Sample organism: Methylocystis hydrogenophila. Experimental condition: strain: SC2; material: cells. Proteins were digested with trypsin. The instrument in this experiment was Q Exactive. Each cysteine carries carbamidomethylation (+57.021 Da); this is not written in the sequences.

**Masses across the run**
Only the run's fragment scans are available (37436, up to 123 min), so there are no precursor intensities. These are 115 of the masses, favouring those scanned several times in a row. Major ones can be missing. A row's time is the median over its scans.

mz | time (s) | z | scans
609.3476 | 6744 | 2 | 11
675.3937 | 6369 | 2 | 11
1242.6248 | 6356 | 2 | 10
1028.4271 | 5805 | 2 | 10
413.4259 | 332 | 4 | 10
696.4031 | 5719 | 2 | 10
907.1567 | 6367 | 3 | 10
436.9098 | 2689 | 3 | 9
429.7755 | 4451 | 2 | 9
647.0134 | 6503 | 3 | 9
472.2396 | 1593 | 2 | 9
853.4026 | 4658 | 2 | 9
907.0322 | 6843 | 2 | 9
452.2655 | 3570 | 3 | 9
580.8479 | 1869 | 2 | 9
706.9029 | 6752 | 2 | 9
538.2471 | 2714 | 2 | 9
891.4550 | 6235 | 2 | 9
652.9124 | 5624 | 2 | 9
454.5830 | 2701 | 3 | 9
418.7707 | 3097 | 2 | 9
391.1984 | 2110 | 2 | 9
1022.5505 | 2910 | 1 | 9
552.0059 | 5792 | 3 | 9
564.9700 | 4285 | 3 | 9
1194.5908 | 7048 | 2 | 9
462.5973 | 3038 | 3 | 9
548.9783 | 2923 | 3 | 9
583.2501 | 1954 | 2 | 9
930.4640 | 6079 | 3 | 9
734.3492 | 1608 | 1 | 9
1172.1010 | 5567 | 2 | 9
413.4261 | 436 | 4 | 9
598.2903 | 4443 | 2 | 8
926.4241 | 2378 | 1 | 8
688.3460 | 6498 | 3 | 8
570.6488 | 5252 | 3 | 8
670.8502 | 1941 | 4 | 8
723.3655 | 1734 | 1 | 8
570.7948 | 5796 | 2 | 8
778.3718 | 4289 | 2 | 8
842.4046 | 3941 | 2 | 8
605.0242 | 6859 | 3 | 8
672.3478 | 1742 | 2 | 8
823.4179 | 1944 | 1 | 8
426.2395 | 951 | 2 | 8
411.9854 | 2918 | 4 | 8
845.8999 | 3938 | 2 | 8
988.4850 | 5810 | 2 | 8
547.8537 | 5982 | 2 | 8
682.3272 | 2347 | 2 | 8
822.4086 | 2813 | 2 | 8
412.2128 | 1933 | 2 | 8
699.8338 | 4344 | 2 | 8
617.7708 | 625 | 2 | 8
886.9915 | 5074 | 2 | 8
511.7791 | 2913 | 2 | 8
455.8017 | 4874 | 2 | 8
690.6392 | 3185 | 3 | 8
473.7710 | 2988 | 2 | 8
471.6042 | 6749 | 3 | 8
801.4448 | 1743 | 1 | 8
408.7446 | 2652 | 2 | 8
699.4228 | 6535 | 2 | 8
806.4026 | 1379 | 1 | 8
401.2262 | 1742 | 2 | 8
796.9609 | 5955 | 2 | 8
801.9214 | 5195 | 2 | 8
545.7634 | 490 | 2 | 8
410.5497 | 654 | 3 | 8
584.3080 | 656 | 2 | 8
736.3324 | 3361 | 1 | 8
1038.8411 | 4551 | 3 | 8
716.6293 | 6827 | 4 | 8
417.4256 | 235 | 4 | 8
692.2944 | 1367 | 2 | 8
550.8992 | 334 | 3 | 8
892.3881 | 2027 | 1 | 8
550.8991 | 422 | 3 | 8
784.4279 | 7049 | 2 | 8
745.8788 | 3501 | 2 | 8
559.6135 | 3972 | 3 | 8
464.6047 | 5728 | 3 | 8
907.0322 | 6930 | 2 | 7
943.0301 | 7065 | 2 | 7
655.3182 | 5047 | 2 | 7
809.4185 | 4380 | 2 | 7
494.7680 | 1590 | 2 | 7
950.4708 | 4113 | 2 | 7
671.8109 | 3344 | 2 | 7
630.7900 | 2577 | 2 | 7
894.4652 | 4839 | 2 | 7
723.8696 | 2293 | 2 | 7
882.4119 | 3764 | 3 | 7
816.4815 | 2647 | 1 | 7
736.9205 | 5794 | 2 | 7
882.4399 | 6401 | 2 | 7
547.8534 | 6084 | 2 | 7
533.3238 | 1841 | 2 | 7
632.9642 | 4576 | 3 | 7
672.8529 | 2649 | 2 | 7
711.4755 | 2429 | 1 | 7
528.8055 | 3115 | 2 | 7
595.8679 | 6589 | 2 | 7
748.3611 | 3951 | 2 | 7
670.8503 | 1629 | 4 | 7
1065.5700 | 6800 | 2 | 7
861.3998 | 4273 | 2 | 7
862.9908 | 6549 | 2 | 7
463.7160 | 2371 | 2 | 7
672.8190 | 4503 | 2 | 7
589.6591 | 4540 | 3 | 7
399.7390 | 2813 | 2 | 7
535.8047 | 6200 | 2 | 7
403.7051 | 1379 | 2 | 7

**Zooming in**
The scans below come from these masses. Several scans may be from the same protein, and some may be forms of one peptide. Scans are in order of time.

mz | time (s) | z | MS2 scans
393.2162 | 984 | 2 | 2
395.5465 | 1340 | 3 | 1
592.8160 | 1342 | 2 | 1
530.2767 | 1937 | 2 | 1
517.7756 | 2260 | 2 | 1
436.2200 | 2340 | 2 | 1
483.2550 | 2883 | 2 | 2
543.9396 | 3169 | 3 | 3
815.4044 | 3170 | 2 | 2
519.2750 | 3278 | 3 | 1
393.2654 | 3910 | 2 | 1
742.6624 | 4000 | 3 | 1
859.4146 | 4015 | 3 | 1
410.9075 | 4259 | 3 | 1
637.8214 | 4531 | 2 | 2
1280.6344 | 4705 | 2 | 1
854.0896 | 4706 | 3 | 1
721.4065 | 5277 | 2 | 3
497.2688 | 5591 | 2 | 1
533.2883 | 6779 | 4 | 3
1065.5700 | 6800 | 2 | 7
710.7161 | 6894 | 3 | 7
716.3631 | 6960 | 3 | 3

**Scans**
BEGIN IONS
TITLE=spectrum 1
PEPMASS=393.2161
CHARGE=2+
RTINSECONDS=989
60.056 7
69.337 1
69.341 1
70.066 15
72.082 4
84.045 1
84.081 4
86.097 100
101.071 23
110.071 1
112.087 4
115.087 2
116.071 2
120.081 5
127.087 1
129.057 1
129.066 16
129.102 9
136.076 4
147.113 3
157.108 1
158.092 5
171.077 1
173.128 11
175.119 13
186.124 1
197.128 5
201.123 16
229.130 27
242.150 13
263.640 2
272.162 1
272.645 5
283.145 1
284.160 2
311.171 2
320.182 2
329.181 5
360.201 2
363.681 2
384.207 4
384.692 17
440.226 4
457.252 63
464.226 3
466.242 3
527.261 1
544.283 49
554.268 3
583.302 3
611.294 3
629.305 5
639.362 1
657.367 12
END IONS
Sequence: GALSPNAR [0.98]
Source protein: a variant or close relative of Lytic murein transglycosylase (F7D13_04875, A0ABX6EFY6, Methylocystis rosea)
Fragment ions: {"175.119": "y1 +R", "360.201": "y3 +NA", "457.252": "y4 +P", "229.130": "y4(2+)", "544.283": "y5 +S", "272.645": "y5(2+)", "657.367": "y6 +L", "129.066": "b2 +GA", "242.150": "b3 +L", "329.181": "b4 +S", "157.108": "y1-H2O", "158.092": "y1-NH3", "440.226": "y4-NH3", "527.261": "y5-NH3", "263.640": "y5-H2O(2+)", "639.362": "y6-H2O", "320.182": "y6-H2O(2+)", "311.171": "b4-H2O", "101.071": "a2", "173.128": "internal-LS-CO", "201.123": "internal-LS", "272.162": "internal-ALS", "70.066": "imm(P)", "86.097": "imm(L/I)", "112.087": "imm(R-NH3)"}

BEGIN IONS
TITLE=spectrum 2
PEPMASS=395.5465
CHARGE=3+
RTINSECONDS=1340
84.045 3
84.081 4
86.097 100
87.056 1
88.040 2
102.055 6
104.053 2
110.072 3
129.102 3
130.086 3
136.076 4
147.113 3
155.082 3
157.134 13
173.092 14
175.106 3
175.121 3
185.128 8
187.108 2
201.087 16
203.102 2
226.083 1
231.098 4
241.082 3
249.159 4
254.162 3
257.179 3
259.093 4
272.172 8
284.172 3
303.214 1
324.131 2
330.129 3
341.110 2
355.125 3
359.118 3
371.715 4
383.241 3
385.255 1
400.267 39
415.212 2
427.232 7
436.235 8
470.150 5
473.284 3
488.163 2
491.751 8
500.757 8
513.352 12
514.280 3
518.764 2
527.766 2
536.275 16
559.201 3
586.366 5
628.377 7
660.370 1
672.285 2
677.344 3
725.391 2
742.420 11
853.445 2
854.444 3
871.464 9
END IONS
Sequence: IAEENDIPRK [0.99]
Source protein: DNA-binding protein (F7D13_12680, A0ABX6EJP5, Methylocystis rosea)
Fragment ions: {"147.113": "y1 +K", "303.214": "y2 +R", "400.267": "y3 +P", "513.352": "y4 +I", "257.179": "y4(2+)", "628.377": "y5 +D", "742.420": "y6 +N", "371.715": "y6(2+)", "871.464": "y7 +E", "436.235": "y7(2+)", "500.757": "y8(2+) +E", "536.275": "y9(2+) +A", "185.128": "b2 +IA", "672.285": "b6", "129.102": "y1-H2O", "130.086": "y1-NH3", "383.241": "y3-NH3", "725.391": "y6-NH3", "853.445": "y7-H2O", "854.444": "y7-NH3", "427.232": "y7-H2O(2+)", "491.751": "y8-H2O(2+)", "527.766": "y9-NH3(2+)", "157.134": "a2", "173.092": "internal-AE-CO", "201.087": "internal-AE", "231.098": "internal-EE-CO", "241.082": "internal-EE-H2O", "254.162": "internal-PR", "259.093": "internal-EE", "330.129": "internal-AEE", "341.110": "internal-END-H2O", "359.118": "internal-END", "488.163": "internal-EEND", "84.045": "imm(E-H2O)", "84.081": "imm(K-NH3)", "86.097": "imm(L/I)", "87.056": "imm(N)", "88.040": "imm(D)", "102.055": "imm(E)"}

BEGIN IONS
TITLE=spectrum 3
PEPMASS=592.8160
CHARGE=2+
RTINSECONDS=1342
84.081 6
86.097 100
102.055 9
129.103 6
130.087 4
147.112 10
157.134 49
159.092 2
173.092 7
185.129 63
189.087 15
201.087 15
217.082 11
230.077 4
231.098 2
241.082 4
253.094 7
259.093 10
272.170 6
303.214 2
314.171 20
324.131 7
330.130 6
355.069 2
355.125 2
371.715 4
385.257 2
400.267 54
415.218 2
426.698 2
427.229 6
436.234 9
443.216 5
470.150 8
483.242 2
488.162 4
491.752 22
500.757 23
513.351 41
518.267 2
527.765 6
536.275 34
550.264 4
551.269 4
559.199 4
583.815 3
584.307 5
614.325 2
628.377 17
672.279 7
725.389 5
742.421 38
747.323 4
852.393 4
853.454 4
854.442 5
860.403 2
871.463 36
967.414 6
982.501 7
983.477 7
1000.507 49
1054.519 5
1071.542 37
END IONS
The same neutral mass as scan 2, in a different charge state and at about the same time. The peaks in common include scan 2's y4, y5, y6, y6(2+), y7, y7(2+), y8(2+) and y9(2+).
Sequence: IAEENDIPRK [0.99]
Source protein: DNA-binding protein (F7D13_12680, A0ABX6EJP5, Methylocystis rosea)
Fragment ions: {"147.112": "y1 +K", "303.214": "y2 +R", "400.267": "y3 +P", "513.351": "y4 +I", "628.377": "y5 +D", "742.421": "y6 +N", "371.715": "y6(2+)", "871.463": "y7 +E", "436.234": "y7(2+)", "1000.507": "y8 +E", "500.757": "y8(2+)", "1071.542": "y9 +A", "536.275": "y9(2+)", "185.129": "b2 +IA", "314.171": "b3 +E", "443.216": "b4 +E", "672.279": "b6 +ND", "129.103": "y1-H2O", "130.087": "y1-NH3", "725.389": "y6-NH3", "853.454": "y7-H2O", "854.442": "y7-NH3", "427.229": "y7-H2O(2+)", "982.501": "y8-H2O", "983.477": "y8-NH3", "491.752": "y8-H2O(2+)", "1054.519": "y9-NH3", "527.765": "y9-NH3(2+)", "157.134": "a2", "415.218": "a4", "583.815": "precursor-H2O(2+)", "584.307": "precursor-NH3(2+)", "173.092": "internal-AE-CO", "201.087": "internal-AE", "230.077": "internal-ND", "231.098": "internal-EE-CO", "241.082": "internal-EE-H2O", "259.093": "internal-EE", "330.130": "internal-AEE", "488.162": "internal-EEND", "84.081": "imm(K-NH3)", "86.097": "imm(L/I)", "102.055": "imm(E)"}

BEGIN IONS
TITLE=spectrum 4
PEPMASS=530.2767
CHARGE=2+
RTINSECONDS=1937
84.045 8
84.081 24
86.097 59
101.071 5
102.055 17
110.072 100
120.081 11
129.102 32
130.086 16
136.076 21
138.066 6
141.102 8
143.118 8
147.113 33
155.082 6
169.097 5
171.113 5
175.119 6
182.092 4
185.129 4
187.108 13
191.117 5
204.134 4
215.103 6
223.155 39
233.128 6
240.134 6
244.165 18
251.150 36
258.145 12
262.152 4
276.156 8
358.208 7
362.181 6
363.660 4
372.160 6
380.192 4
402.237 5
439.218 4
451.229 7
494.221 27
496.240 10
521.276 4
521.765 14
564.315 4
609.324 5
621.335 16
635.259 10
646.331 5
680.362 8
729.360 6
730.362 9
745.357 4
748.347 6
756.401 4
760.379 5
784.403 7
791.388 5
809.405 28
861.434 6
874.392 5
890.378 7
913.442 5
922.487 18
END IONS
Sequence: HLEALGYEK [0.99]
Source protein: N-acetyltransferase (F7D13_13945, A0ABX6EM71, Methylocystis rosea)
Fragment ions: {"147.113": "y1 +K", "276.156": "y2 +E", "439.218": "y3 +Y", "496.240": "y4 +G", "609.324": "y5 +L", "680.362": "y6 +A", "809.405": "y7 +E", "922.487": "y8 +L", "251.150": "b2 +HL", "380.192": "b3 +E", "451.229": "b4 +A", "564.315": "b5 +L", "621.335": "b6 +G", "784.403": "b7 +Y", "913.442": "b8 +E", "129.102": "y1-H2O", "130.086": "y1-NH3", "258.145": "y2-H2O", "791.388": "y7-H2O", "362.181": "b3-H2O", "223.155": "a2", "756.401": "a7", "521.276": "precursor-H2O(2+)", "521.765": "precursor-NH3(2+)", "143.118": "internal-LG-CO", "171.113": "internal-LG", "185.129": "internal-AL", "84.045": "imm(E-H2O)", "84.081": "imm(K-NH3)", "86.097": "imm(L/I)", "102.055": "imm(E)", "110.072": "imm(H)", "136.076": "imm(Y)"}

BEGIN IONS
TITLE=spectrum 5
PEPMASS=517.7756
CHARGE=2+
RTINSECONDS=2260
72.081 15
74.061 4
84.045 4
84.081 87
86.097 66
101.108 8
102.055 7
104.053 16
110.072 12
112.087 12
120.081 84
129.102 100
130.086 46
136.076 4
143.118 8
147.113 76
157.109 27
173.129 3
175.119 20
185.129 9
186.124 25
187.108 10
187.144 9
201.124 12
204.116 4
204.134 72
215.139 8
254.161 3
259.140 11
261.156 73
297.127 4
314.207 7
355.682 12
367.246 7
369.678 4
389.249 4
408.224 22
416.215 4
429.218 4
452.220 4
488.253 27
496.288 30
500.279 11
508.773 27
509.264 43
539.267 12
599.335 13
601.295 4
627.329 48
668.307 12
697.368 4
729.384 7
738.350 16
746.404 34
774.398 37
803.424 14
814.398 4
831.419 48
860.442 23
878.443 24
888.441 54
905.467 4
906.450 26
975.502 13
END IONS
Sequence: RPIEMFGGK [0.99]
Source protein: N-acetyltransferase (F7D13_13945, A0ABX6EM71, Methylocystis rosea)
Fragment ions: {"147.113": "y1 +K", "204.134": "y2 +G", "261.156": "y3 +G", "408.224": "y4 +F", "539.267": "y5 +M", "668.307": "y6 +E", "878.443": "y8 +PI", "254.161": "b2 +RP", "367.246": "b3 +I", "496.288": "b4 +E", "627.329": "b5 +M", "774.398": "b6 +F", "831.419": "b7 +G", "416.215": "b7(2+)", "888.441": "b8 +G", "129.102": "y1-H2O", "130.086": "y1-NH3", "186.124": "y2-H2O", "187.108": "y2-NH3", "860.442": "y8-H2O", "814.398": "b7-NH3", "599.335": "a5", "746.404": "a6", "803.424": "a7", "508.773": "precursor-H2O(2+)", "509.264": "precursor-NH3(2+)", "84.045": "imm(E-H2O)", "84.081": "imm(K-NH3)", "86.097": "imm(L/I)", "101.108": "imm(K)", "102.055": "imm(E)", "104.053": "imm(M)", "112.087": "imm(R-NH3)", "120.081": "imm(F)"}

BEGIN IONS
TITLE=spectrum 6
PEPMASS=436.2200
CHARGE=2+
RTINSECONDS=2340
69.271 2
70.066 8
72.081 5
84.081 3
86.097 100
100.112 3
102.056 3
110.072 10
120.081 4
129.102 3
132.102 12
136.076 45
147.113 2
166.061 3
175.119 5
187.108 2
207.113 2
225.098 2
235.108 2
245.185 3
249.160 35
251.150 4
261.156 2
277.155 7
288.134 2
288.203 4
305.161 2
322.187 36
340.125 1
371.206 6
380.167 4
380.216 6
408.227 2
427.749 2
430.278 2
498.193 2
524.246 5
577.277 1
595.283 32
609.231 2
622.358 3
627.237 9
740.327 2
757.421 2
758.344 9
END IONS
Sequence: LYASDFR [0.95]
Source protein: Molybdopterin-dependent oxidoreductase (F7D13_03495, A0ABX6EEX1, Methylocystis rosea)
Fragment ions: {"175.119": "y1 +R", "322.187": "y2 +F", "524.246": "y4 +SD", "595.283": "y5 +A", "758.344": "y6 +Y", "277.155": "b2 +LY", "305.161": "y2-NH3", "577.277": "y5-H2O", "249.160": "a2", "207.113": "internal-YA-CO", "235.108": "internal-YA", "86.097": "imm(L/I)", "120.081": "imm(F)", "136.076": "imm(Y)"}

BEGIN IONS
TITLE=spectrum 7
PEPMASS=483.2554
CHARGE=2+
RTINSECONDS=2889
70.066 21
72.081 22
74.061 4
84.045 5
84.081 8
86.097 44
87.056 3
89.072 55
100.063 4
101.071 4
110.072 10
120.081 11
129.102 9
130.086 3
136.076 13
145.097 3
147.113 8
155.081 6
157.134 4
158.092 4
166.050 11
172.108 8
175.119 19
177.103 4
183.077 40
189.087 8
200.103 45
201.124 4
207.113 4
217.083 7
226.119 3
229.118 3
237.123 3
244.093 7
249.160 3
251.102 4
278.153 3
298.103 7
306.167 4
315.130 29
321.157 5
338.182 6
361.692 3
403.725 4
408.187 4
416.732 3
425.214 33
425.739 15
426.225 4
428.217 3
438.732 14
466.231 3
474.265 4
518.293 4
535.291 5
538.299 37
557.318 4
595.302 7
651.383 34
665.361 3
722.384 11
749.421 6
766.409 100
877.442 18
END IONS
Sequence: AQDLLSYR [0.99]
Source protein: N-acetyltransferase (F7D13_13945, A0ABX6EM71, Methylocystis rosea)
Fragment ions: {"175.119": "y1 +R", "338.182": "y2 +Y", "425.214": "y3 +S", "538.299": "y4 +L", "651.383": "y5 +L", "766.409": "y6 +D", "200.103": "b2 +AQ", "315.130": "b3 +D", "428.217": "b4 +L", "158.092": "y1-NH3", "321.157": "y2-NH3", "408.187": "y3-NH3", "877.442": "y7-NH3", "438.732": "y7-H2O(2+)", "183.077": "b2-NH3", "298.103": "b3-NH3", "172.108": "a2", "201.124": "internal-LS", "229.118": "internal-DL", "244.093": "internal-QD", "251.102": "internal-SY", "84.045": "imm(Q-NH3)", "86.097": "imm(L/I)", "101.071": "imm(Q)", "136.076": "imm(Y)"}

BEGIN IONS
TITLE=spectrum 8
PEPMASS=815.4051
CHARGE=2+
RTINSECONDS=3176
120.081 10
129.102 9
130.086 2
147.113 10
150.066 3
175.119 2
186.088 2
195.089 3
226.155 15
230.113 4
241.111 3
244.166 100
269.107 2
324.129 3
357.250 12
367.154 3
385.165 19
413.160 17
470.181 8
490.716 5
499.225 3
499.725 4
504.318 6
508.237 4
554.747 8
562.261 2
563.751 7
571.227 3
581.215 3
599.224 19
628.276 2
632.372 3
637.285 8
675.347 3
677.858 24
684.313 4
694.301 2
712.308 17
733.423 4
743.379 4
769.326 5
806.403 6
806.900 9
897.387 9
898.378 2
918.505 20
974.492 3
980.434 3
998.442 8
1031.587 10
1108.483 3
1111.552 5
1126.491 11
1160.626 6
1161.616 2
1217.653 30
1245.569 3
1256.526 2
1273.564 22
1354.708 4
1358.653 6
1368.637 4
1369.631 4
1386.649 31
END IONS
Sequence: GSMHGEIGQTQFLPK [0.99]
Source protein: Lytic murein transglycosylase (F7D13_04875, A0ABX6EFY6, Methylocystis rosea)
Fragment ions: {"147.113": "y1 +K", "244.166": "y2 +P", "357.250": "y3 +L", "504.318": "y4 +F", "632.372": "y5 +Q", "733.423": "y6 +T", "918.505": "y8 +GQ", "1031.587": "y9 +I", "1160.626": "y10 +E", "1217.653": "y11 +G", "1354.708": "y12 +H", "677.858": "y12(2+)", "743.379": "y13(2+) +M", "413.160": "b4", "470.181": "b5 +G", "599.224": "b6 +E", "712.308": "b7 +I", "769.326": "b8 +G", "385.165": "b8(2+)", "897.387": "b9 +Q", "998.442": "b10 +T", "499.725": "b10(2+)", "1126.491": "b11 +Q", "563.751": "b11(2+)", "1273.564": "b12 +F", "637.285": "b12(2+)", "1386.649": "b13 +L", "129.102": "y1-H2O", "130.086": "y1-NH3", "226.155": "y2-H2O", "581.215": "b6-H2O", "694.301": "b7-H2O", "490.716": "b10-H2O(2+)", "1108.483": "b11-H2O", "554.747": "b11-H2O(2+)", "1256.526": "b12-NH3", "628.276": "b12-H2O(2+)", "1368.637": "b13-H2O", "1369.631": "b13-NH3", "571.227": "a6", "684.313": "a7", "1245.569": "a12", "1358.653": "a13", "806.403": "precursor-H2O(2+)", "806.900": "precursor-NH3(2+)", "186.088": "internal-GQ", "195.089": "internal-HG", "230.113": "internal-QT", "241.111": "internal-MH-CO", "269.107": "internal-MH", "324.129": "internal-HGE", "120.081": "imm(F)"}

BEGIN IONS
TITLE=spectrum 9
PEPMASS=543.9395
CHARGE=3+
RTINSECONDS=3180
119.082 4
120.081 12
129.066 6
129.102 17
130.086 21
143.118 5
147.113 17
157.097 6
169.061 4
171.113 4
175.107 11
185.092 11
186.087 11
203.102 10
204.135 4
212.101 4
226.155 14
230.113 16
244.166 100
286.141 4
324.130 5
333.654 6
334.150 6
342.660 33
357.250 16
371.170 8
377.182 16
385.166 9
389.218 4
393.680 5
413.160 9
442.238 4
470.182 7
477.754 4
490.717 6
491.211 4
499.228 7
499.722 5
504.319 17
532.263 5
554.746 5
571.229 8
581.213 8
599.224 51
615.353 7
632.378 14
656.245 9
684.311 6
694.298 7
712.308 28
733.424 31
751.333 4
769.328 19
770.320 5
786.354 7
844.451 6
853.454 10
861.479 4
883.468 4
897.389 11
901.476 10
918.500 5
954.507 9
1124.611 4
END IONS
The same neutral mass as scan 8, in a different charge state and at about the same time. Recurring here: scan 8's b10(2+), y1, y2, y3, y4, y5, y6 and y8.
Sequence: GSMHGEIGQTQFLPK [0.99]
Source protein: Lytic murein transglycosylase (F7D13_04875, A0ABX6EFY6, Methylocystis rosea)
Fragment ions: {"147.113": "y1 +K", "244.166": "y2 +P", "357.250": "y3 +L", "504.319": "y4 +F", "632.378": "y5 +Q", "733.424": "y6 +T", "861.479": "y7 +Q", "918.500": "y8 +G", "413.160": "b4", "470.182": "b5 +G", "599.224": "b6 +E", "712.308": "b7 +I", "769.328": "b8 +G", "385.166": "b8(2+)", "897.389": "b9 +Q", "499.722": "b10(2+) +T", "129.102": "y1-H2O", "130.086": "y1-NH3", "226.155": "y2-H2O", "615.353": "y5-NH3", "844.451": "y7-NH3", "901.476": "y8-NH3", "581.213": "b6-H2O", "694.298": "b7-H2O", "490.717": "b10-H2O(2+)", "491.211": "b10-NH3(2+)", "554.746": "b11-H2O(2+)", "571.229": "a6", "684.311": "a7", "143.118": "internal-IG-CO", "171.113": "internal-IG", "186.087": "internal-GQ", "212.101": "internal-QT-H2O", "230.113": "internal-QT", "324.130": "internal-HGE", "377.182": "internal-TQF", "389.218": "internal-QFL", "120.081": "imm(F)"}

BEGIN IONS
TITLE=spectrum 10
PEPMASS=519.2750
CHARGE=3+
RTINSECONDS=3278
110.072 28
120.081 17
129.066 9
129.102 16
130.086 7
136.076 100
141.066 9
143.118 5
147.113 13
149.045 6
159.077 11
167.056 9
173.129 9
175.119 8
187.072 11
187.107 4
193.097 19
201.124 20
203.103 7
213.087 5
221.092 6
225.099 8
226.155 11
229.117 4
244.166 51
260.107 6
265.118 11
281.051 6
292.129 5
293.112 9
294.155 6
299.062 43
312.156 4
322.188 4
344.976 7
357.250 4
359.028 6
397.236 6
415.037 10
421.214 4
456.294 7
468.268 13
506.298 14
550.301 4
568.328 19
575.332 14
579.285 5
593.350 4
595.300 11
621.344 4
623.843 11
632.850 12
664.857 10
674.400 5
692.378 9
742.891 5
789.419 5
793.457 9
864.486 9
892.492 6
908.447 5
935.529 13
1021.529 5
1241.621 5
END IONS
Sequence: no reliable match

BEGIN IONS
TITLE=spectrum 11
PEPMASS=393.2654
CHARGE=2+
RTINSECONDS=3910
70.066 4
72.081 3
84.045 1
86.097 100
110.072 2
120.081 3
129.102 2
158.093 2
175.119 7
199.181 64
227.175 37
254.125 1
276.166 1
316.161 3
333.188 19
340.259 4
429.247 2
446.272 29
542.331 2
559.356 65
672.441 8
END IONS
Sequence: LLLLGTR [0.99]
Source protein: N-acetyltransferase (F7D13_13945, A0ABX6EM71, Methylocystis rosea)
Fragment ions: {"175.119": "y1 +R", "276.166": "y2 +T", "333.188": "y3 +G", "446.272": "y4 +L", "559.356": "y5 +L", "672.441": "y6 +L", "227.175": "b2 +LL", "340.259": "b3 +L", "158.093": "y1-NH3", "316.161": "y3-NH3", "429.247": "y4-NH3", "542.331": "y5-NH3", "199.181": "a2", "86.097": "imm(L/I)"}

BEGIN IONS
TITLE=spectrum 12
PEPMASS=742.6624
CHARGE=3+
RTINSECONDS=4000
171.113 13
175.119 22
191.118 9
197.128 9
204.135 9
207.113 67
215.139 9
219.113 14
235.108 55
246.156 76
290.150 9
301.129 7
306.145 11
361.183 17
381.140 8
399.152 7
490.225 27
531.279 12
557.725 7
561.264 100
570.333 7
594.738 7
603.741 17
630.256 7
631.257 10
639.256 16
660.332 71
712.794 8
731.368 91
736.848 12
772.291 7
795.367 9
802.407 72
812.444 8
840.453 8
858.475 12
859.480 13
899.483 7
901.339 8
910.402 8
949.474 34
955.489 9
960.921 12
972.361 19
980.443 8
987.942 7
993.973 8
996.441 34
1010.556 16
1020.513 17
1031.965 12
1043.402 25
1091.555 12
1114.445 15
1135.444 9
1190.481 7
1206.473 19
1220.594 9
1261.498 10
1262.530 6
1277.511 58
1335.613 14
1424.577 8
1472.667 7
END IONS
Sequence: unassigned

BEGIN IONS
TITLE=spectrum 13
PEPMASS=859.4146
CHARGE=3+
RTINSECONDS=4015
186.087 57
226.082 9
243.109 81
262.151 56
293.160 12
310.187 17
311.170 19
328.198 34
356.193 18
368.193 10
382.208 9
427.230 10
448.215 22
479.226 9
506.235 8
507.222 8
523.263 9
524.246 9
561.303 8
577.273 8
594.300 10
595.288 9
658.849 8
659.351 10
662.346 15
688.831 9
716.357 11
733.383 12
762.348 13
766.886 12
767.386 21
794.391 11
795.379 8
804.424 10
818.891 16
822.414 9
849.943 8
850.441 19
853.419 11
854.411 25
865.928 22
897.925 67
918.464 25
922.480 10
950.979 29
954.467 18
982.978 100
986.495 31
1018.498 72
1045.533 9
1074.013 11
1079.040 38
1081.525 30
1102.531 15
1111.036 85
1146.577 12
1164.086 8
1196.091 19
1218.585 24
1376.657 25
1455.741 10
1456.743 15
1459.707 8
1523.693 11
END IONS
Sequence: GQGIGQAGISALM(ox)GTHYNAATISADR [0.90]
Source protein: a variant or close relative of Lytic murein transglycosylase (F7D13_04875, A0ABX6EFY6, Methylocystis rosea)
Fragment ions: {"448.215": "y4", "561.303": "y5 +I", "662.346": "y6 +T", "733.383": "y7 +A", "804.424": "y8 +A", "918.464": "y9 +N", "1081.525": "y10 +Y", "1218.585": "y11 +H", "1376.657": "y13 +GT", "688.831": "y13(2+)", "1523.693": "y14 +M(ox)", "762.348": "y14(2+)", "818.891": "y15(2+) +L", "854.411": "y16(2+) +A", "897.925": "y17(2+) +S", "954.467": "y18(2+) +I", "982.978": "y19(2+) +G", "1018.498": "y20(2+) +A", "1111.036": "y22(2+) +GQ", "1196.091": "y24(2+) +GI", "186.087": "b2 +GQ", "243.109": "b3 +G", "356.193": "b4 +I", "716.357": "y7-NH3", "822.414": "y16-CH4SO(2+)", "865.928": "y17-CH4SO(2+)", "950.979": "y19-CH4SO(2+)", "986.495": "y20-CH4SO(2+)", "1074.013": "y21-NH3(2+)", "1079.040": "y22-CH4SO(2+)", "1102.531": "y22-NH3(2+)", "1164.086": "y24-CH4SO(2+)", "226.082": "b3-NH3", "523.263": "b6-H2O", "524.246": "b6-NH3", "594.300": "b7-H2O", "595.288": "b7-NH3", "922.480": "b11-H2O", "328.198": "a4", "853.419": "precursor-H2O(3+)"}

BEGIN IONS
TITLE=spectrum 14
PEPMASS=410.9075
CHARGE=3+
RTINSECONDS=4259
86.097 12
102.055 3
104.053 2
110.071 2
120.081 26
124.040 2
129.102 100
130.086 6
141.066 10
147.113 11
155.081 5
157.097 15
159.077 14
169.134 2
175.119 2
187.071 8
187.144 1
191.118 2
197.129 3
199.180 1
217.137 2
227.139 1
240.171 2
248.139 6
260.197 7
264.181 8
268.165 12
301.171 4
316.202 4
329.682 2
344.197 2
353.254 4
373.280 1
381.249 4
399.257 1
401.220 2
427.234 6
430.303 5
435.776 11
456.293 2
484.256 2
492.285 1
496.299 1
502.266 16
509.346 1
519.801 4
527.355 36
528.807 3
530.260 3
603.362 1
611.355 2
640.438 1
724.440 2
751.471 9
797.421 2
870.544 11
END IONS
Sequence: GVGEFTLPGLLK [0.99]
Source protein: DNA-binding protein (F7D13_12680, A0ABX6EJP5, Methylocystis rosea)
Fragment ions: {"147.113": "y1 +K", "260.197": "y2 +L", "373.280": "y3 +L", "187.144": "y3(2+)", "430.303": "y4 +G", "527.355": "y5 +P", "264.181": "y5(2+)", "640.438": "y6 +L", "157.097": "b2 +GV", "130.086": "y1-NH3", "870.544": "y8-H2O", "435.776": "y8-H2O(2+)", "528.807": "y10-H2O(2+)", "129.102": "a2", "155.081": "internal-PG", "159.077": "internal-GE-CO", "187.071": "internal-GE", "268.165": "internal-LPG", "381.249": "internal-LPGL", "86.097": "imm(L/I)", "102.055": "imm(E)", "120.081": "imm(F)"}

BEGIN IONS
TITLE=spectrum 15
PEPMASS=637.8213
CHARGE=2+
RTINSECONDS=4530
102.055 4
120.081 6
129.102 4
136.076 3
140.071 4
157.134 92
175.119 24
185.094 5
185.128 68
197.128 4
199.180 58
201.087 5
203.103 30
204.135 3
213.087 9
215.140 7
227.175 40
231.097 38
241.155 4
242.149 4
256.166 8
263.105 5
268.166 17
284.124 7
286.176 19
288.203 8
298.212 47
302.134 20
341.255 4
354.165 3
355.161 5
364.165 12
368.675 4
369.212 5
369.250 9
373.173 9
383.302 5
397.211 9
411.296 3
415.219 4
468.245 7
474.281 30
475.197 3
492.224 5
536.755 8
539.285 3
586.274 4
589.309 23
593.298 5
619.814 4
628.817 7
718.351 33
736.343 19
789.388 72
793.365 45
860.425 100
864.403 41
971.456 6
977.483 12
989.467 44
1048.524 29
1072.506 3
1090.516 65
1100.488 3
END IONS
Sequence: ALTQ(deam)AAEDWLR [0.99]
Source protein: N-acetyltransferase (F7D13_13945, A0ABX6EM71, Methylocystis rosea)
Fragment ions: {"175.119": "y1 +R", "288.203": "y2 +L", "474.281": "y3 +W", "589.309": "y4 +D", "718.351": "y5 +E", "789.388": "y6 +A", "860.425": "y7 +A", "989.467": "y8 +Q(deam)", "1090.516": "y9 +T", "185.128": "b2 +AL", "286.176": "b3 +T", "415.219": "b4 +Q(deam)", "971.456": "y8-H2O", "1072.506": "y9-H2O", "536.755": "y9-H2O(2+)", "593.298": "y10-H2O(2+)", "268.166": "b3-H2O", "397.211": "b4-H2O", "468.245": "b5-H2O", "539.285": "b6-H2O", "157.134": "a2", "628.817": "precursor-H2O(2+)", "197.128": "internal-LT-H2O", "201.087": "internal-Q(deam)A", "203.103": "internal-TQ(deam)-CO", "213.087": "internal-TQ(deam)-H2O", "215.140": "internal-LT", "231.097": "internal-TQ(deam)", "284.124": "internal-TQ(deam)A-H2O", "302.134": "internal-TQ(deam)A", "373.173": "internal-TQ(deam)AA", "102.055": "imm(E)"}

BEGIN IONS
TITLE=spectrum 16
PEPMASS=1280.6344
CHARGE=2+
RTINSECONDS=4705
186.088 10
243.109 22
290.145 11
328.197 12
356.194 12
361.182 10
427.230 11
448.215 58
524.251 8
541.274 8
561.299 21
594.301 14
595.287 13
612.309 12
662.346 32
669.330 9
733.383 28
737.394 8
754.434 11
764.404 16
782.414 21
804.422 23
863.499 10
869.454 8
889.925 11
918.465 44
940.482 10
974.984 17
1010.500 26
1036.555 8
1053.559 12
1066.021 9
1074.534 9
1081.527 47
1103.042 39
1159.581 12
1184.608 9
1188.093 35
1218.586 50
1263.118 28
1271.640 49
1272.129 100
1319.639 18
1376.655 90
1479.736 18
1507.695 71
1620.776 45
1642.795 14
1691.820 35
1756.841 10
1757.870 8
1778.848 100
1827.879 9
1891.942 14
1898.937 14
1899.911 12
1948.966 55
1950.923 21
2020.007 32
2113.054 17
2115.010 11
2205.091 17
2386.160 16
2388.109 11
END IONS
Against scan 13, the neutral mass is about 15.97 Da lighter. Recurring here: that scan's y5, y6, y7, y8, y9, y10, y11 and y13. Moved by the same mass, divided by the ion's charge: scan 13's y14 to 1507.695, y17(2+) to 889.925, y19(2+) to 974.984, y20(2+) to 1010.500, y22(2+) to 1103.042.
Sequence: GQGIGQAGISALMGTHYNAATISADR [0.99]
Source protein: a variant or close relative of Lytic murein transglycosylase (F7D13_04875, A0ABX6EFY6, Methylocystis rosea)
Fragment ions: {"290.145": "y2 +DR", "361.182": "y3 +A", "448.215": "y4 +S", "561.299": "y5 +I", "662.346": "y6 +T", "733.383": "y7 +A", "804.422": "y8 +A", "918.465": "y9 +N", "1081.527": "y10 +Y", "1218.586": "y11 +H", "1319.639": "y12 +T", "1376.655": "y13 +G", "1507.695": "y14 +M", "1620.776": "y15 +L", "1691.820": "y16 +A", "1778.848": "y17 +S", "889.925": "y17(2+)", "1891.942": "y18 +I", "1948.966": "y19 +G", "974.984": "y19(2+)", "2020.007": "y20 +A", "1010.500": "y20(2+)", "1074.534": "y21(2+) +Q", "2205.091": "y22 +G", "1103.042": "y22(2+)", "1159.581": "y23(2+) +I", "1188.093": "y24(2+) +G", "186.088": "b2 +GQ", "243.109": "b3 +G", "356.194": "b4 +I", "541.274": "b6 +GQ", "612.309": "b7 +A", "669.330": "b8 +G", "782.414": "b9 +I", "869.454": "b10 +S", "940.482": "b11 +A", "1053.559": "b12 +L", "1184.608": "b13 +M", "1479.736": "b16 +GTH", "1642.795": "b17 +Y", "1756.841": "b18 +N", "1827.879": "b19 +A", "1898.937": "b20 +A", "2113.054": "b22 +TI", "2386.160": "b25 +SAD", "1066.021": "y21-NH3(2+)", "524.251": "b6-NH3", "594.301": "b7-H2O", "595.287": "b7-NH3", "764.404": "b9-H2O", "1036.555": "b12-NH3", "328.197": "a4", "1271.640": "precursor-H2O(2+)", "1272.129": "precursor-NH3(2+)"}

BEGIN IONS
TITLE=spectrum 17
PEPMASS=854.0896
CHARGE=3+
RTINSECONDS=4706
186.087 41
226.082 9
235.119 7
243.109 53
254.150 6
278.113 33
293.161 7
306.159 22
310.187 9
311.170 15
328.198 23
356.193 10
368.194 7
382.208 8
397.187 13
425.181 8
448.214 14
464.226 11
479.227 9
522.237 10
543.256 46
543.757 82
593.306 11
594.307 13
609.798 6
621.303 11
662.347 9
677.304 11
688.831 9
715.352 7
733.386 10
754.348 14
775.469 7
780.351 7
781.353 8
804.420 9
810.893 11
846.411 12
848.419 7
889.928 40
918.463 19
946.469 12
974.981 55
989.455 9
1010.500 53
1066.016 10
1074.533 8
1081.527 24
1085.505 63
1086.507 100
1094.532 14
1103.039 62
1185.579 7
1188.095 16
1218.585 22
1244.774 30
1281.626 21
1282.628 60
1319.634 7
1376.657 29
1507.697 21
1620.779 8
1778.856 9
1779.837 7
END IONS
The same neutral mass as scan 16, in a different charge state and at about the same time. Shared peaks include scan 16's y15, y17, y17(2+), y19(2+), y20(2+), y21(2+), y22(2+) and y24(2+).
Sequence: GQGIGQAGISALMGTHYNAATISADR [0.99]
Source protein: a variant or close relative of Lytic murein transglycosylase (F7D13_04875, A0ABX6EFY6, Methylocystis rosea)
Fragment ions: {"448.214": "y4", "662.347": "y6 +TI", "733.386": "y7 +A", "804.420": "y8 +A", "918.463": "y9 +N", "1081.527": "y10 +Y", "1218.585": "y11 +H", "609.798": "y11(2+)", "1319.634": "y12 +T", "1376.657": "y13 +G", "688.831": "y13(2+)", "1507.697": "y14 +M", "754.348": "y14(2+)", "1620.779": "y15 +L", "810.893": "y15(2+)", "846.411": "y16(2+) +A", "1778.856": "y17 +S", "889.928": "y17(2+)", "946.469": "y18(2+) +I", "974.981": "y19(2+) +G", "1010.500": "y20(2+) +A", "1074.533": "y21(2+) +Q", "1103.039": "y22(2+) +G", "1188.095": "y24(2+) +GI", "186.087": "b2 +GQ", "243.109": "b3 +G", "356.193": "b4 +I", "1066.016": "y21-NH3(2+)", "1094.532": "y22-NH3(2+)", "226.082": "b3-NH3", "328.198": "a4", "848.419": "precursor-NH3(3+)"}
Likely also present: GGYFPVPPVDAGQDMR, charge 2, m/z 853.40; its peaks: b3 278.113, y2 306.159, b4 425.181, b5 522.237, b6 621.303, y6 677.304, y10 1085.505, y12 1281.626

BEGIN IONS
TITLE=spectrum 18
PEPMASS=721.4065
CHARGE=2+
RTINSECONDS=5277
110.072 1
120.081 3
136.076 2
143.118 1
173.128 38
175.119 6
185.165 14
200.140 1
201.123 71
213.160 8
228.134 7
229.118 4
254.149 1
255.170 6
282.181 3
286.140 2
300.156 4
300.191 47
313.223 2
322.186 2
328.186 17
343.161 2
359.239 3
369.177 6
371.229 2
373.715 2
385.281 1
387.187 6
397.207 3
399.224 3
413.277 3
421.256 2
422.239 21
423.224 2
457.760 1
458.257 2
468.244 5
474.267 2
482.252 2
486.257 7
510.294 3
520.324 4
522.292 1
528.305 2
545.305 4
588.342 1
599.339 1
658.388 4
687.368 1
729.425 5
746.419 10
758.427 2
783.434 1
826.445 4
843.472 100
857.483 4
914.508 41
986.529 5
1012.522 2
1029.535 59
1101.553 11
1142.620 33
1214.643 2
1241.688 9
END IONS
Sequence: SIVIDAPPEVVFR [0.99]
Source protein: SRPBCC family protein (F7D13_15370, A0ABX6EME7, Methylocystis rosea)
Fragment ions: {"175.119": "y1 +R", "322.186": "y2 +F", "421.256": "y3 +V", "520.324": "y4 +V", "746.419": "y6 +PE", "373.715": "y6(2+)", "843.472": "y7 +P", "422.239": "y7(2+)", "914.508": "y8 +A", "457.760": "y8(2+)", "1029.535": "y9 +D", "1142.620": "y10 +I", "1241.688": "y11 +V", "201.123": "b2 +SI", "300.191": "b3 +V", "413.277": "b4 +I", "528.305": "b5 +D", "599.339": "b6 +A", "826.445": "y7-NH3", "282.181": "b3-H2O", "510.294": "b5-H2O", "173.128": "a2", "385.281": "a4", "185.165": "internal-IV-CO", "213.160": "internal-IV", "229.118": "internal-ID", "300.156": "internal-IDA", "328.186": "internal-VID", "397.207": "internal-IDAP", "399.224": "internal-VIDA", "423.224": "internal-PPEV", "522.292": "internal-PPEVV", "120.081": "imm(F)"}

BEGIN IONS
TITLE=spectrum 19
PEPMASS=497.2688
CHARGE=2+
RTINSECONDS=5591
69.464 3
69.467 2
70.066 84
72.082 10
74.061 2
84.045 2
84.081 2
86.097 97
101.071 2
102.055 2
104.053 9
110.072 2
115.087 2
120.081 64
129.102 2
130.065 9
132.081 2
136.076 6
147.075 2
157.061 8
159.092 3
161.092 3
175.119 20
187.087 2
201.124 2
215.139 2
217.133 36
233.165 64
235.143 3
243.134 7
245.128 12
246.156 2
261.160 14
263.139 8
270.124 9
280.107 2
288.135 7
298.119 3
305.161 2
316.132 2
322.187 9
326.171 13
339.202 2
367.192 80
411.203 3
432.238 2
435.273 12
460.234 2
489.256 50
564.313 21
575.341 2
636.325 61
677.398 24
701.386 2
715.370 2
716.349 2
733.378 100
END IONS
Sequence: LFPFGWAR [0.99]
Source protein: N-acetyltransferase (F7D13_13945, A0ABX6EM71, Methylocystis rosea)
Fragment ions: {"175.119": "y1 +R", "246.156": "y2 +A", "432.238": "y3 +W", "489.256": "y4 +G", "636.325": "y5 +F", "733.378": "y6 +P", "367.192": "y6(2+)", "261.160": "b2 +LF", "716.349": "y6-NH3", "233.165": "a2", "217.133": "internal-FP-CO", "245.128": "internal-FP", "70.066": "imm(P)", "86.097": "imm(L/I)", "120.081": "imm(F)", "159.092": "imm(W)"}

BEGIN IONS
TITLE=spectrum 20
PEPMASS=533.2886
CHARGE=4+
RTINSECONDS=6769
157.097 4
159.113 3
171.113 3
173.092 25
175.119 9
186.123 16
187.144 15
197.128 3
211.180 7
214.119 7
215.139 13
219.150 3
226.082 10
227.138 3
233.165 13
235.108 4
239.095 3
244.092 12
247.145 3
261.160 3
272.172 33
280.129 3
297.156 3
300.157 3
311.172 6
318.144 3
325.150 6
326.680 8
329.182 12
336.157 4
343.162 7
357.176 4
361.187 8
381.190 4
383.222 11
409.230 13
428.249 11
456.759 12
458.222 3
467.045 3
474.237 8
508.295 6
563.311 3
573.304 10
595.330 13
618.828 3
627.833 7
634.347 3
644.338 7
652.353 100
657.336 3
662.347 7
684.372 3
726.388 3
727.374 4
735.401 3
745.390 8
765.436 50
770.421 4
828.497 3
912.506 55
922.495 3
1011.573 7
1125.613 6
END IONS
Sequence: TAVGVYATLENVFLGSVHPR [0.99]
Source protein: DNA-binding protein (F7D13_12680, A0ABX6EJP5, Methylocystis rosea)
Fragment ions: {"175.119": "y1 +R", "272.172": "y2 +P", "409.230": "y3 +H", "508.295": "y4 +V", "595.330": "y5 +S", "652.353": "y6 +G", "326.680": "y6(2+)", "765.436": "y7 +L", "383.222": "y7(2+)", "912.506": "y8 +F", "456.759": "y8(2+)", "1011.573": "y9 +V", "1125.613": "y10 +N", "563.311": "y10(2+)", "627.833": "y11(2+) +E", "684.372": "y12(2+) +L", "770.421": "y14(2+) +AT", "173.092": "b2 +TA", "329.182": "b4 +VG", "428.249": "b5 +V", "662.347": "b7 +YA", "634.347": "y6-H2O", "618.828": "y11-H2O(2+)", "726.388": "y13-NH3(2+)", "311.172": "b4-H2O", "573.304": "b6-H2O", "644.338": "b7-H2O", "745.390": "b8-H2O", "157.097": "internal-VG", "171.113": "internal-AV", "186.123": "internal-NV-CO", "187.144": "internal-TL-CO", "197.128": "internal-TL-H2O", "214.119": "internal-NV", "215.139": "internal-TL", "219.150": "internal-VF-CO", "226.082": "internal-EN-H2O", "233.165": "internal-FL-CO", "235.108": "internal-YA", "244.092": "internal-EN", "247.145": "internal-VF", "261.160": "internal-FL", "318.144": "internal-YAT-H2O", "325.150": "internal-ENV-H2O", "336.157": "internal-YAT", "343.162": "internal-ENV", "357.176": "internal-LEN", "361.187": "internal-NVF", "381.190": "internal-GSVH", "458.222": "internal-TLEN"}

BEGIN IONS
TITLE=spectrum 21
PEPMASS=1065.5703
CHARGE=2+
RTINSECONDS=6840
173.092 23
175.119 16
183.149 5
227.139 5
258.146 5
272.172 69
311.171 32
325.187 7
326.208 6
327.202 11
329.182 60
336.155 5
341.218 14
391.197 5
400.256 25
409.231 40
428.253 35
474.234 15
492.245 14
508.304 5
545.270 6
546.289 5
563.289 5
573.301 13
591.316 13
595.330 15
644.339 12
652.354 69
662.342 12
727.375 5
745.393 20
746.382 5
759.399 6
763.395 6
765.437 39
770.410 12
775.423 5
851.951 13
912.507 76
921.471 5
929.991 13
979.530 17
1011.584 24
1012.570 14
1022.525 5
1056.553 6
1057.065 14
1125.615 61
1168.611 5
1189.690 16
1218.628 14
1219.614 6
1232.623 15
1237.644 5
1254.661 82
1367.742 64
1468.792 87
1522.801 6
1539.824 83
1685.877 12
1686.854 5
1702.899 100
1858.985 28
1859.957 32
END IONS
Same neutral mass as scan 20, at another charge. The peaks in common include that scan's y4, y5, y6, y7, y8, y9, y10 and y14(2+).
Sequence: TAVGVYATLENVFLGSVHPR [0.99]
Source protein: DNA-binding protein (F7D13_12680, A0ABX6EJP5, Methylocystis rosea)
Fragment ions: {"175.119": "y1 +R", "272.172": "y2 +P", "409.231": "y3 +H", "508.304": "y4 +V", "595.330": "y5 +S", "652.354": "y6 +G", "765.437": "y7 +L", "912.507": "y8 +F", "1011.584": "y9 +V", "1125.615": "y10 +N", "1254.661": "y11 +E", "1367.742": "y12 +L", "1468.792": "y13 +T", "1539.824": "y14 +A", "770.410": "y14(2+)", "1702.899": "y15 +Y", "851.951": "y15(2+)", "979.530": "y18(2+) +VGV", "173.092": "b2 +TA", "329.182": "b4 +VG", "428.253": "b5 +V", "591.316": "b6 +Y", "763.395": "b8 +AT", "1218.628": "b12", "1858.985": "b18", "929.991": "b18(2+)", "1237.644": "y11-NH3", "1522.801": "y14-NH3", "1685.877": "y15-NH3", "311.171": "b4-H2O", "573.301": "b6-H2O", "644.339": "b7-H2O", "745.393": "b8-H2O", "921.471": "b18-NH3(2+)", "400.256": "a5", "1057.065": "precursor-NH3(2+)", "258.146": "internal-LGS", "327.202": "internal-AVGV", "336.155": "internal-YAT", "391.197": "internal-GVYA"}

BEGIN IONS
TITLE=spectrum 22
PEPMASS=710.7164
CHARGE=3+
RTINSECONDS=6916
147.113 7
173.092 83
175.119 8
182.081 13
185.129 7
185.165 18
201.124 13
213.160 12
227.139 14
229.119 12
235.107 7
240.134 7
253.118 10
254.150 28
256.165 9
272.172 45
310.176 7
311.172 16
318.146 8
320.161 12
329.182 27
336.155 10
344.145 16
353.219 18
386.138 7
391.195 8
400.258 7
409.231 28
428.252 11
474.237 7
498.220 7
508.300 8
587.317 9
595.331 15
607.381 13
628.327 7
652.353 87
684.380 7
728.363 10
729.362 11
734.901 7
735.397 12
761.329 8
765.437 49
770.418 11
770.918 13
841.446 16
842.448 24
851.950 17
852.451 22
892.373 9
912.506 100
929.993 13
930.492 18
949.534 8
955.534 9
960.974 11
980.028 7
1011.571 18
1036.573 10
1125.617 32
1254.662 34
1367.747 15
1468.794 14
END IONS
Same neutral mass as scan 21, in a different charge state. Shared peaks include that scan's y8, y9, y10, y11, y12, y13, y14(2+) and y15(2+).
Sequence: TAVGVYATLENVFLGSVHPR [0.99]
Source protein: DNA-binding protein (F7D13_12680, A0ABX6EJP5, Methylocystis rosea)
Fragment ions: {"175.119": "y1 +R", "272.172": "y2 +P", "409.231": "y3 +H", "508.300": "y4 +V", "595.331": "y5 +S", "652.353": "y6 +G", "765.437": "y7 +L", "912.506": "y8 +F", "1011.571": "y9 +V", "1125.617": "y10 +N", "1254.662": "y11 +E", "1367.747": "y12 +L", "684.380": "y12(2+)", "1468.794": "y13 +T", "734.901": "y13(2+)", "770.418": "y14(2+) +A", "851.950": "y15(2+) +Y", "173.092": "b2 +TA", "329.182": "b4 +VG", "428.252": "b5 +V", "929.993": "b18(2+)", "254.150": "b3-H2O", "311.172": "b4-H2O", "400.258": "a5", "235.107": "internal-YA", "256.165": "internal-VGV", "318.146": "internal-YAT-H2O", "320.161": "internal-GVY", "336.155": "internal-YAT", "391.195": "internal-GVYA", "735.397": "y13(2+) isotope", "770.918": "y14(2+) isotope", "852.451": "y15(2+) isotope", "930.492": "b18(2+) isotope"}

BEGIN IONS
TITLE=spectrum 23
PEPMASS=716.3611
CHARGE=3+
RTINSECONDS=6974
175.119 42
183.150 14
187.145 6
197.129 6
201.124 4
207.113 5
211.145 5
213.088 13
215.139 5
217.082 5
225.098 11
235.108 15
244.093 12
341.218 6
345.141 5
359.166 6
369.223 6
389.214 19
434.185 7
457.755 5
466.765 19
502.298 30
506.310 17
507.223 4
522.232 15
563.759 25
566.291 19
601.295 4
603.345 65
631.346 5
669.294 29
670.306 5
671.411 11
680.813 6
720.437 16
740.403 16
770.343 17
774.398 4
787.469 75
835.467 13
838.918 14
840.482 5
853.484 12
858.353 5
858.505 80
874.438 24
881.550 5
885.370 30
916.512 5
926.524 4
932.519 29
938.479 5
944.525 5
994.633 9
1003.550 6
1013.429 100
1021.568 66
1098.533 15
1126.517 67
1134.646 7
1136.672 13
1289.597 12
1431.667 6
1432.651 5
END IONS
Sequence: RSDYFTDQLYAALTLVDR [0.99]
Source protein: Lytic murein transglycosylase (F7D13_04875, A0ABX6EFY6, Methylocystis rosea)
Fragment ions: {"175.119": "y1 +R", "389.214": "y3 +VD", "502.298": "y4 +L", "603.345": "y5 +T", "787.469": "y7 +AL", "858.505": "y8 +A", "1021.568": "y9 +Y", "1134.646": "y10 +L", "359.166": "b3 +RSD", "522.232": "b4 +Y", "669.294": "b5 +F", "770.343": "b6 +T", "885.370": "b7 +D", "1013.429": "b8 +Q", "507.223": "b8(2+)", "1126.517": "b9 +L", "563.759": "b9(2+)", "1289.597": "b10 +Y", "680.813": "b11(2+) +A", "1431.667": "b12 +A", "840.482": "y8-H2O", "1003.550": "y9-H2O", "434.185": "b7-H2O(2+)", "187.145": "internal-LT-CO", "197.129": "internal-LT-H2O", "207.113": "internal-YA-CO", "215.139": "internal-LT", "217.082": "internal-TD", "235.108": "internal-YA", "244.093": "internal-DQ", "345.141": "internal-TDQ"}

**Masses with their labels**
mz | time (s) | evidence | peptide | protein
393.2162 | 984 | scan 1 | GALSPNAR | a variant or close relative of Lytic murein transglycosylase (A0ABX6EFY6)
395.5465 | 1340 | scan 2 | IAEENDIPRK | DNA-binding protein (A0ABX6EJP5)
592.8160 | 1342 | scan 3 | IAEENDIPRK | DNA-binding protein (A0ABX6EJP5)
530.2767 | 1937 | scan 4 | HLEALGYEK | N-acetyltransferase (A0ABX6EM71)
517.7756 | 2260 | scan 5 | RPIEMFGGK | N-acetyltransferase (A0ABX6EM71)
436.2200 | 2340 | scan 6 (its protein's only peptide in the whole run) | LYASDFR | Molybdopterin-dependent oxidoreductase (A0ABX6EEX1) (rests on one peptide)
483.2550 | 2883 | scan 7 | AQDLLSYR | N-acetyltransferase (A0ABX6EM71)
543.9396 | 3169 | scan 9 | GSMHGEIGQTQFLPK | Lytic murein transglycosylase (A0ABX6EFY6)
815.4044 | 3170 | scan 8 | GSMHGEIGQTQFLPK | Lytic murein transglycosylase (A0ABX6EFY6)
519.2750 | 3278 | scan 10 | unlabelled | -
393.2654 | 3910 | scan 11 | LLLLGTR | N-acetyltransferase (A0ABX6EM71)
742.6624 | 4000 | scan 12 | unlabelled | -
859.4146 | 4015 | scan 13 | GQGIGQAGISALM(ox)GTHYNAATISADR | a variant or close relative of Lytic murein transglycosylase (A0ABX6EFY6)
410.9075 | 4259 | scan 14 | GVGEFTLPGLLK | DNA-binding protein (A0ABX6EJP5)
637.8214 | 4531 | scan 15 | ALTQ(deam)AAEDWLR | N-acetyltransferase (A0ABX6EM71)
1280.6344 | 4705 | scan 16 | GQGIGQAGISALMGTHYNAATISADR | a variant or close relative of Lytic murein transglycosylase (A0ABX6EFY6)
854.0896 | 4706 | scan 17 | GQGIGQAGISALMGTHYNAATISADR | a variant or close relative of Lytic murein transglycosylase (A0ABX6EFY6)
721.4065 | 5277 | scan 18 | SIVIDAPPEVVFR | SRPBCC family protein (A0ABX6EME7)
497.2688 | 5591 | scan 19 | LFPFGWAR | N-acetyltransferase (A0ABX6EM71)
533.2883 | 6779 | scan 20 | TAVGVYATLENVFLGSVHPR | DNA-binding protein (A0ABX6EJP5)
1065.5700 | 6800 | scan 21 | TAVGVYATLENVFLGSVHPR | DNA-binding protein (A0ABX6EJP5)
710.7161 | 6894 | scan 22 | TAVGVYATLENVFLGSVHPR | DNA-binding protein (A0ABX6EJP5)
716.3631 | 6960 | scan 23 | RSDYFTDQLYAALTLVDR | Lytic murein transglycosylase (A0ABX6EFY6)

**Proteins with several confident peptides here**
- Scans 1, 8, 9, 13, 16, 17 and 23: 4 peptides of Lytic murein transglycosylase (F7D13_04875, A0ABX6EFY6, Methylocystis rosea) or of its close relatives.
- Scans 2, 3, 14, 20, 21 and 22: 3 peptides of DNA-binding protein (F7D13_12680, A0ABX6EJP5, Methylocystis rosea). These scans cover residues 38-79 of its 128 residues.
- Scans 4, 5, 7, 11, 15 and 19: 6 peptides of N-acetyltransferase (F7D13_13945, A0ABX6EM71, Methylocystis rosea). These scans cover residues 105-115, 159-175, 285-292, 307-313 and 359-367 of its 404 residues.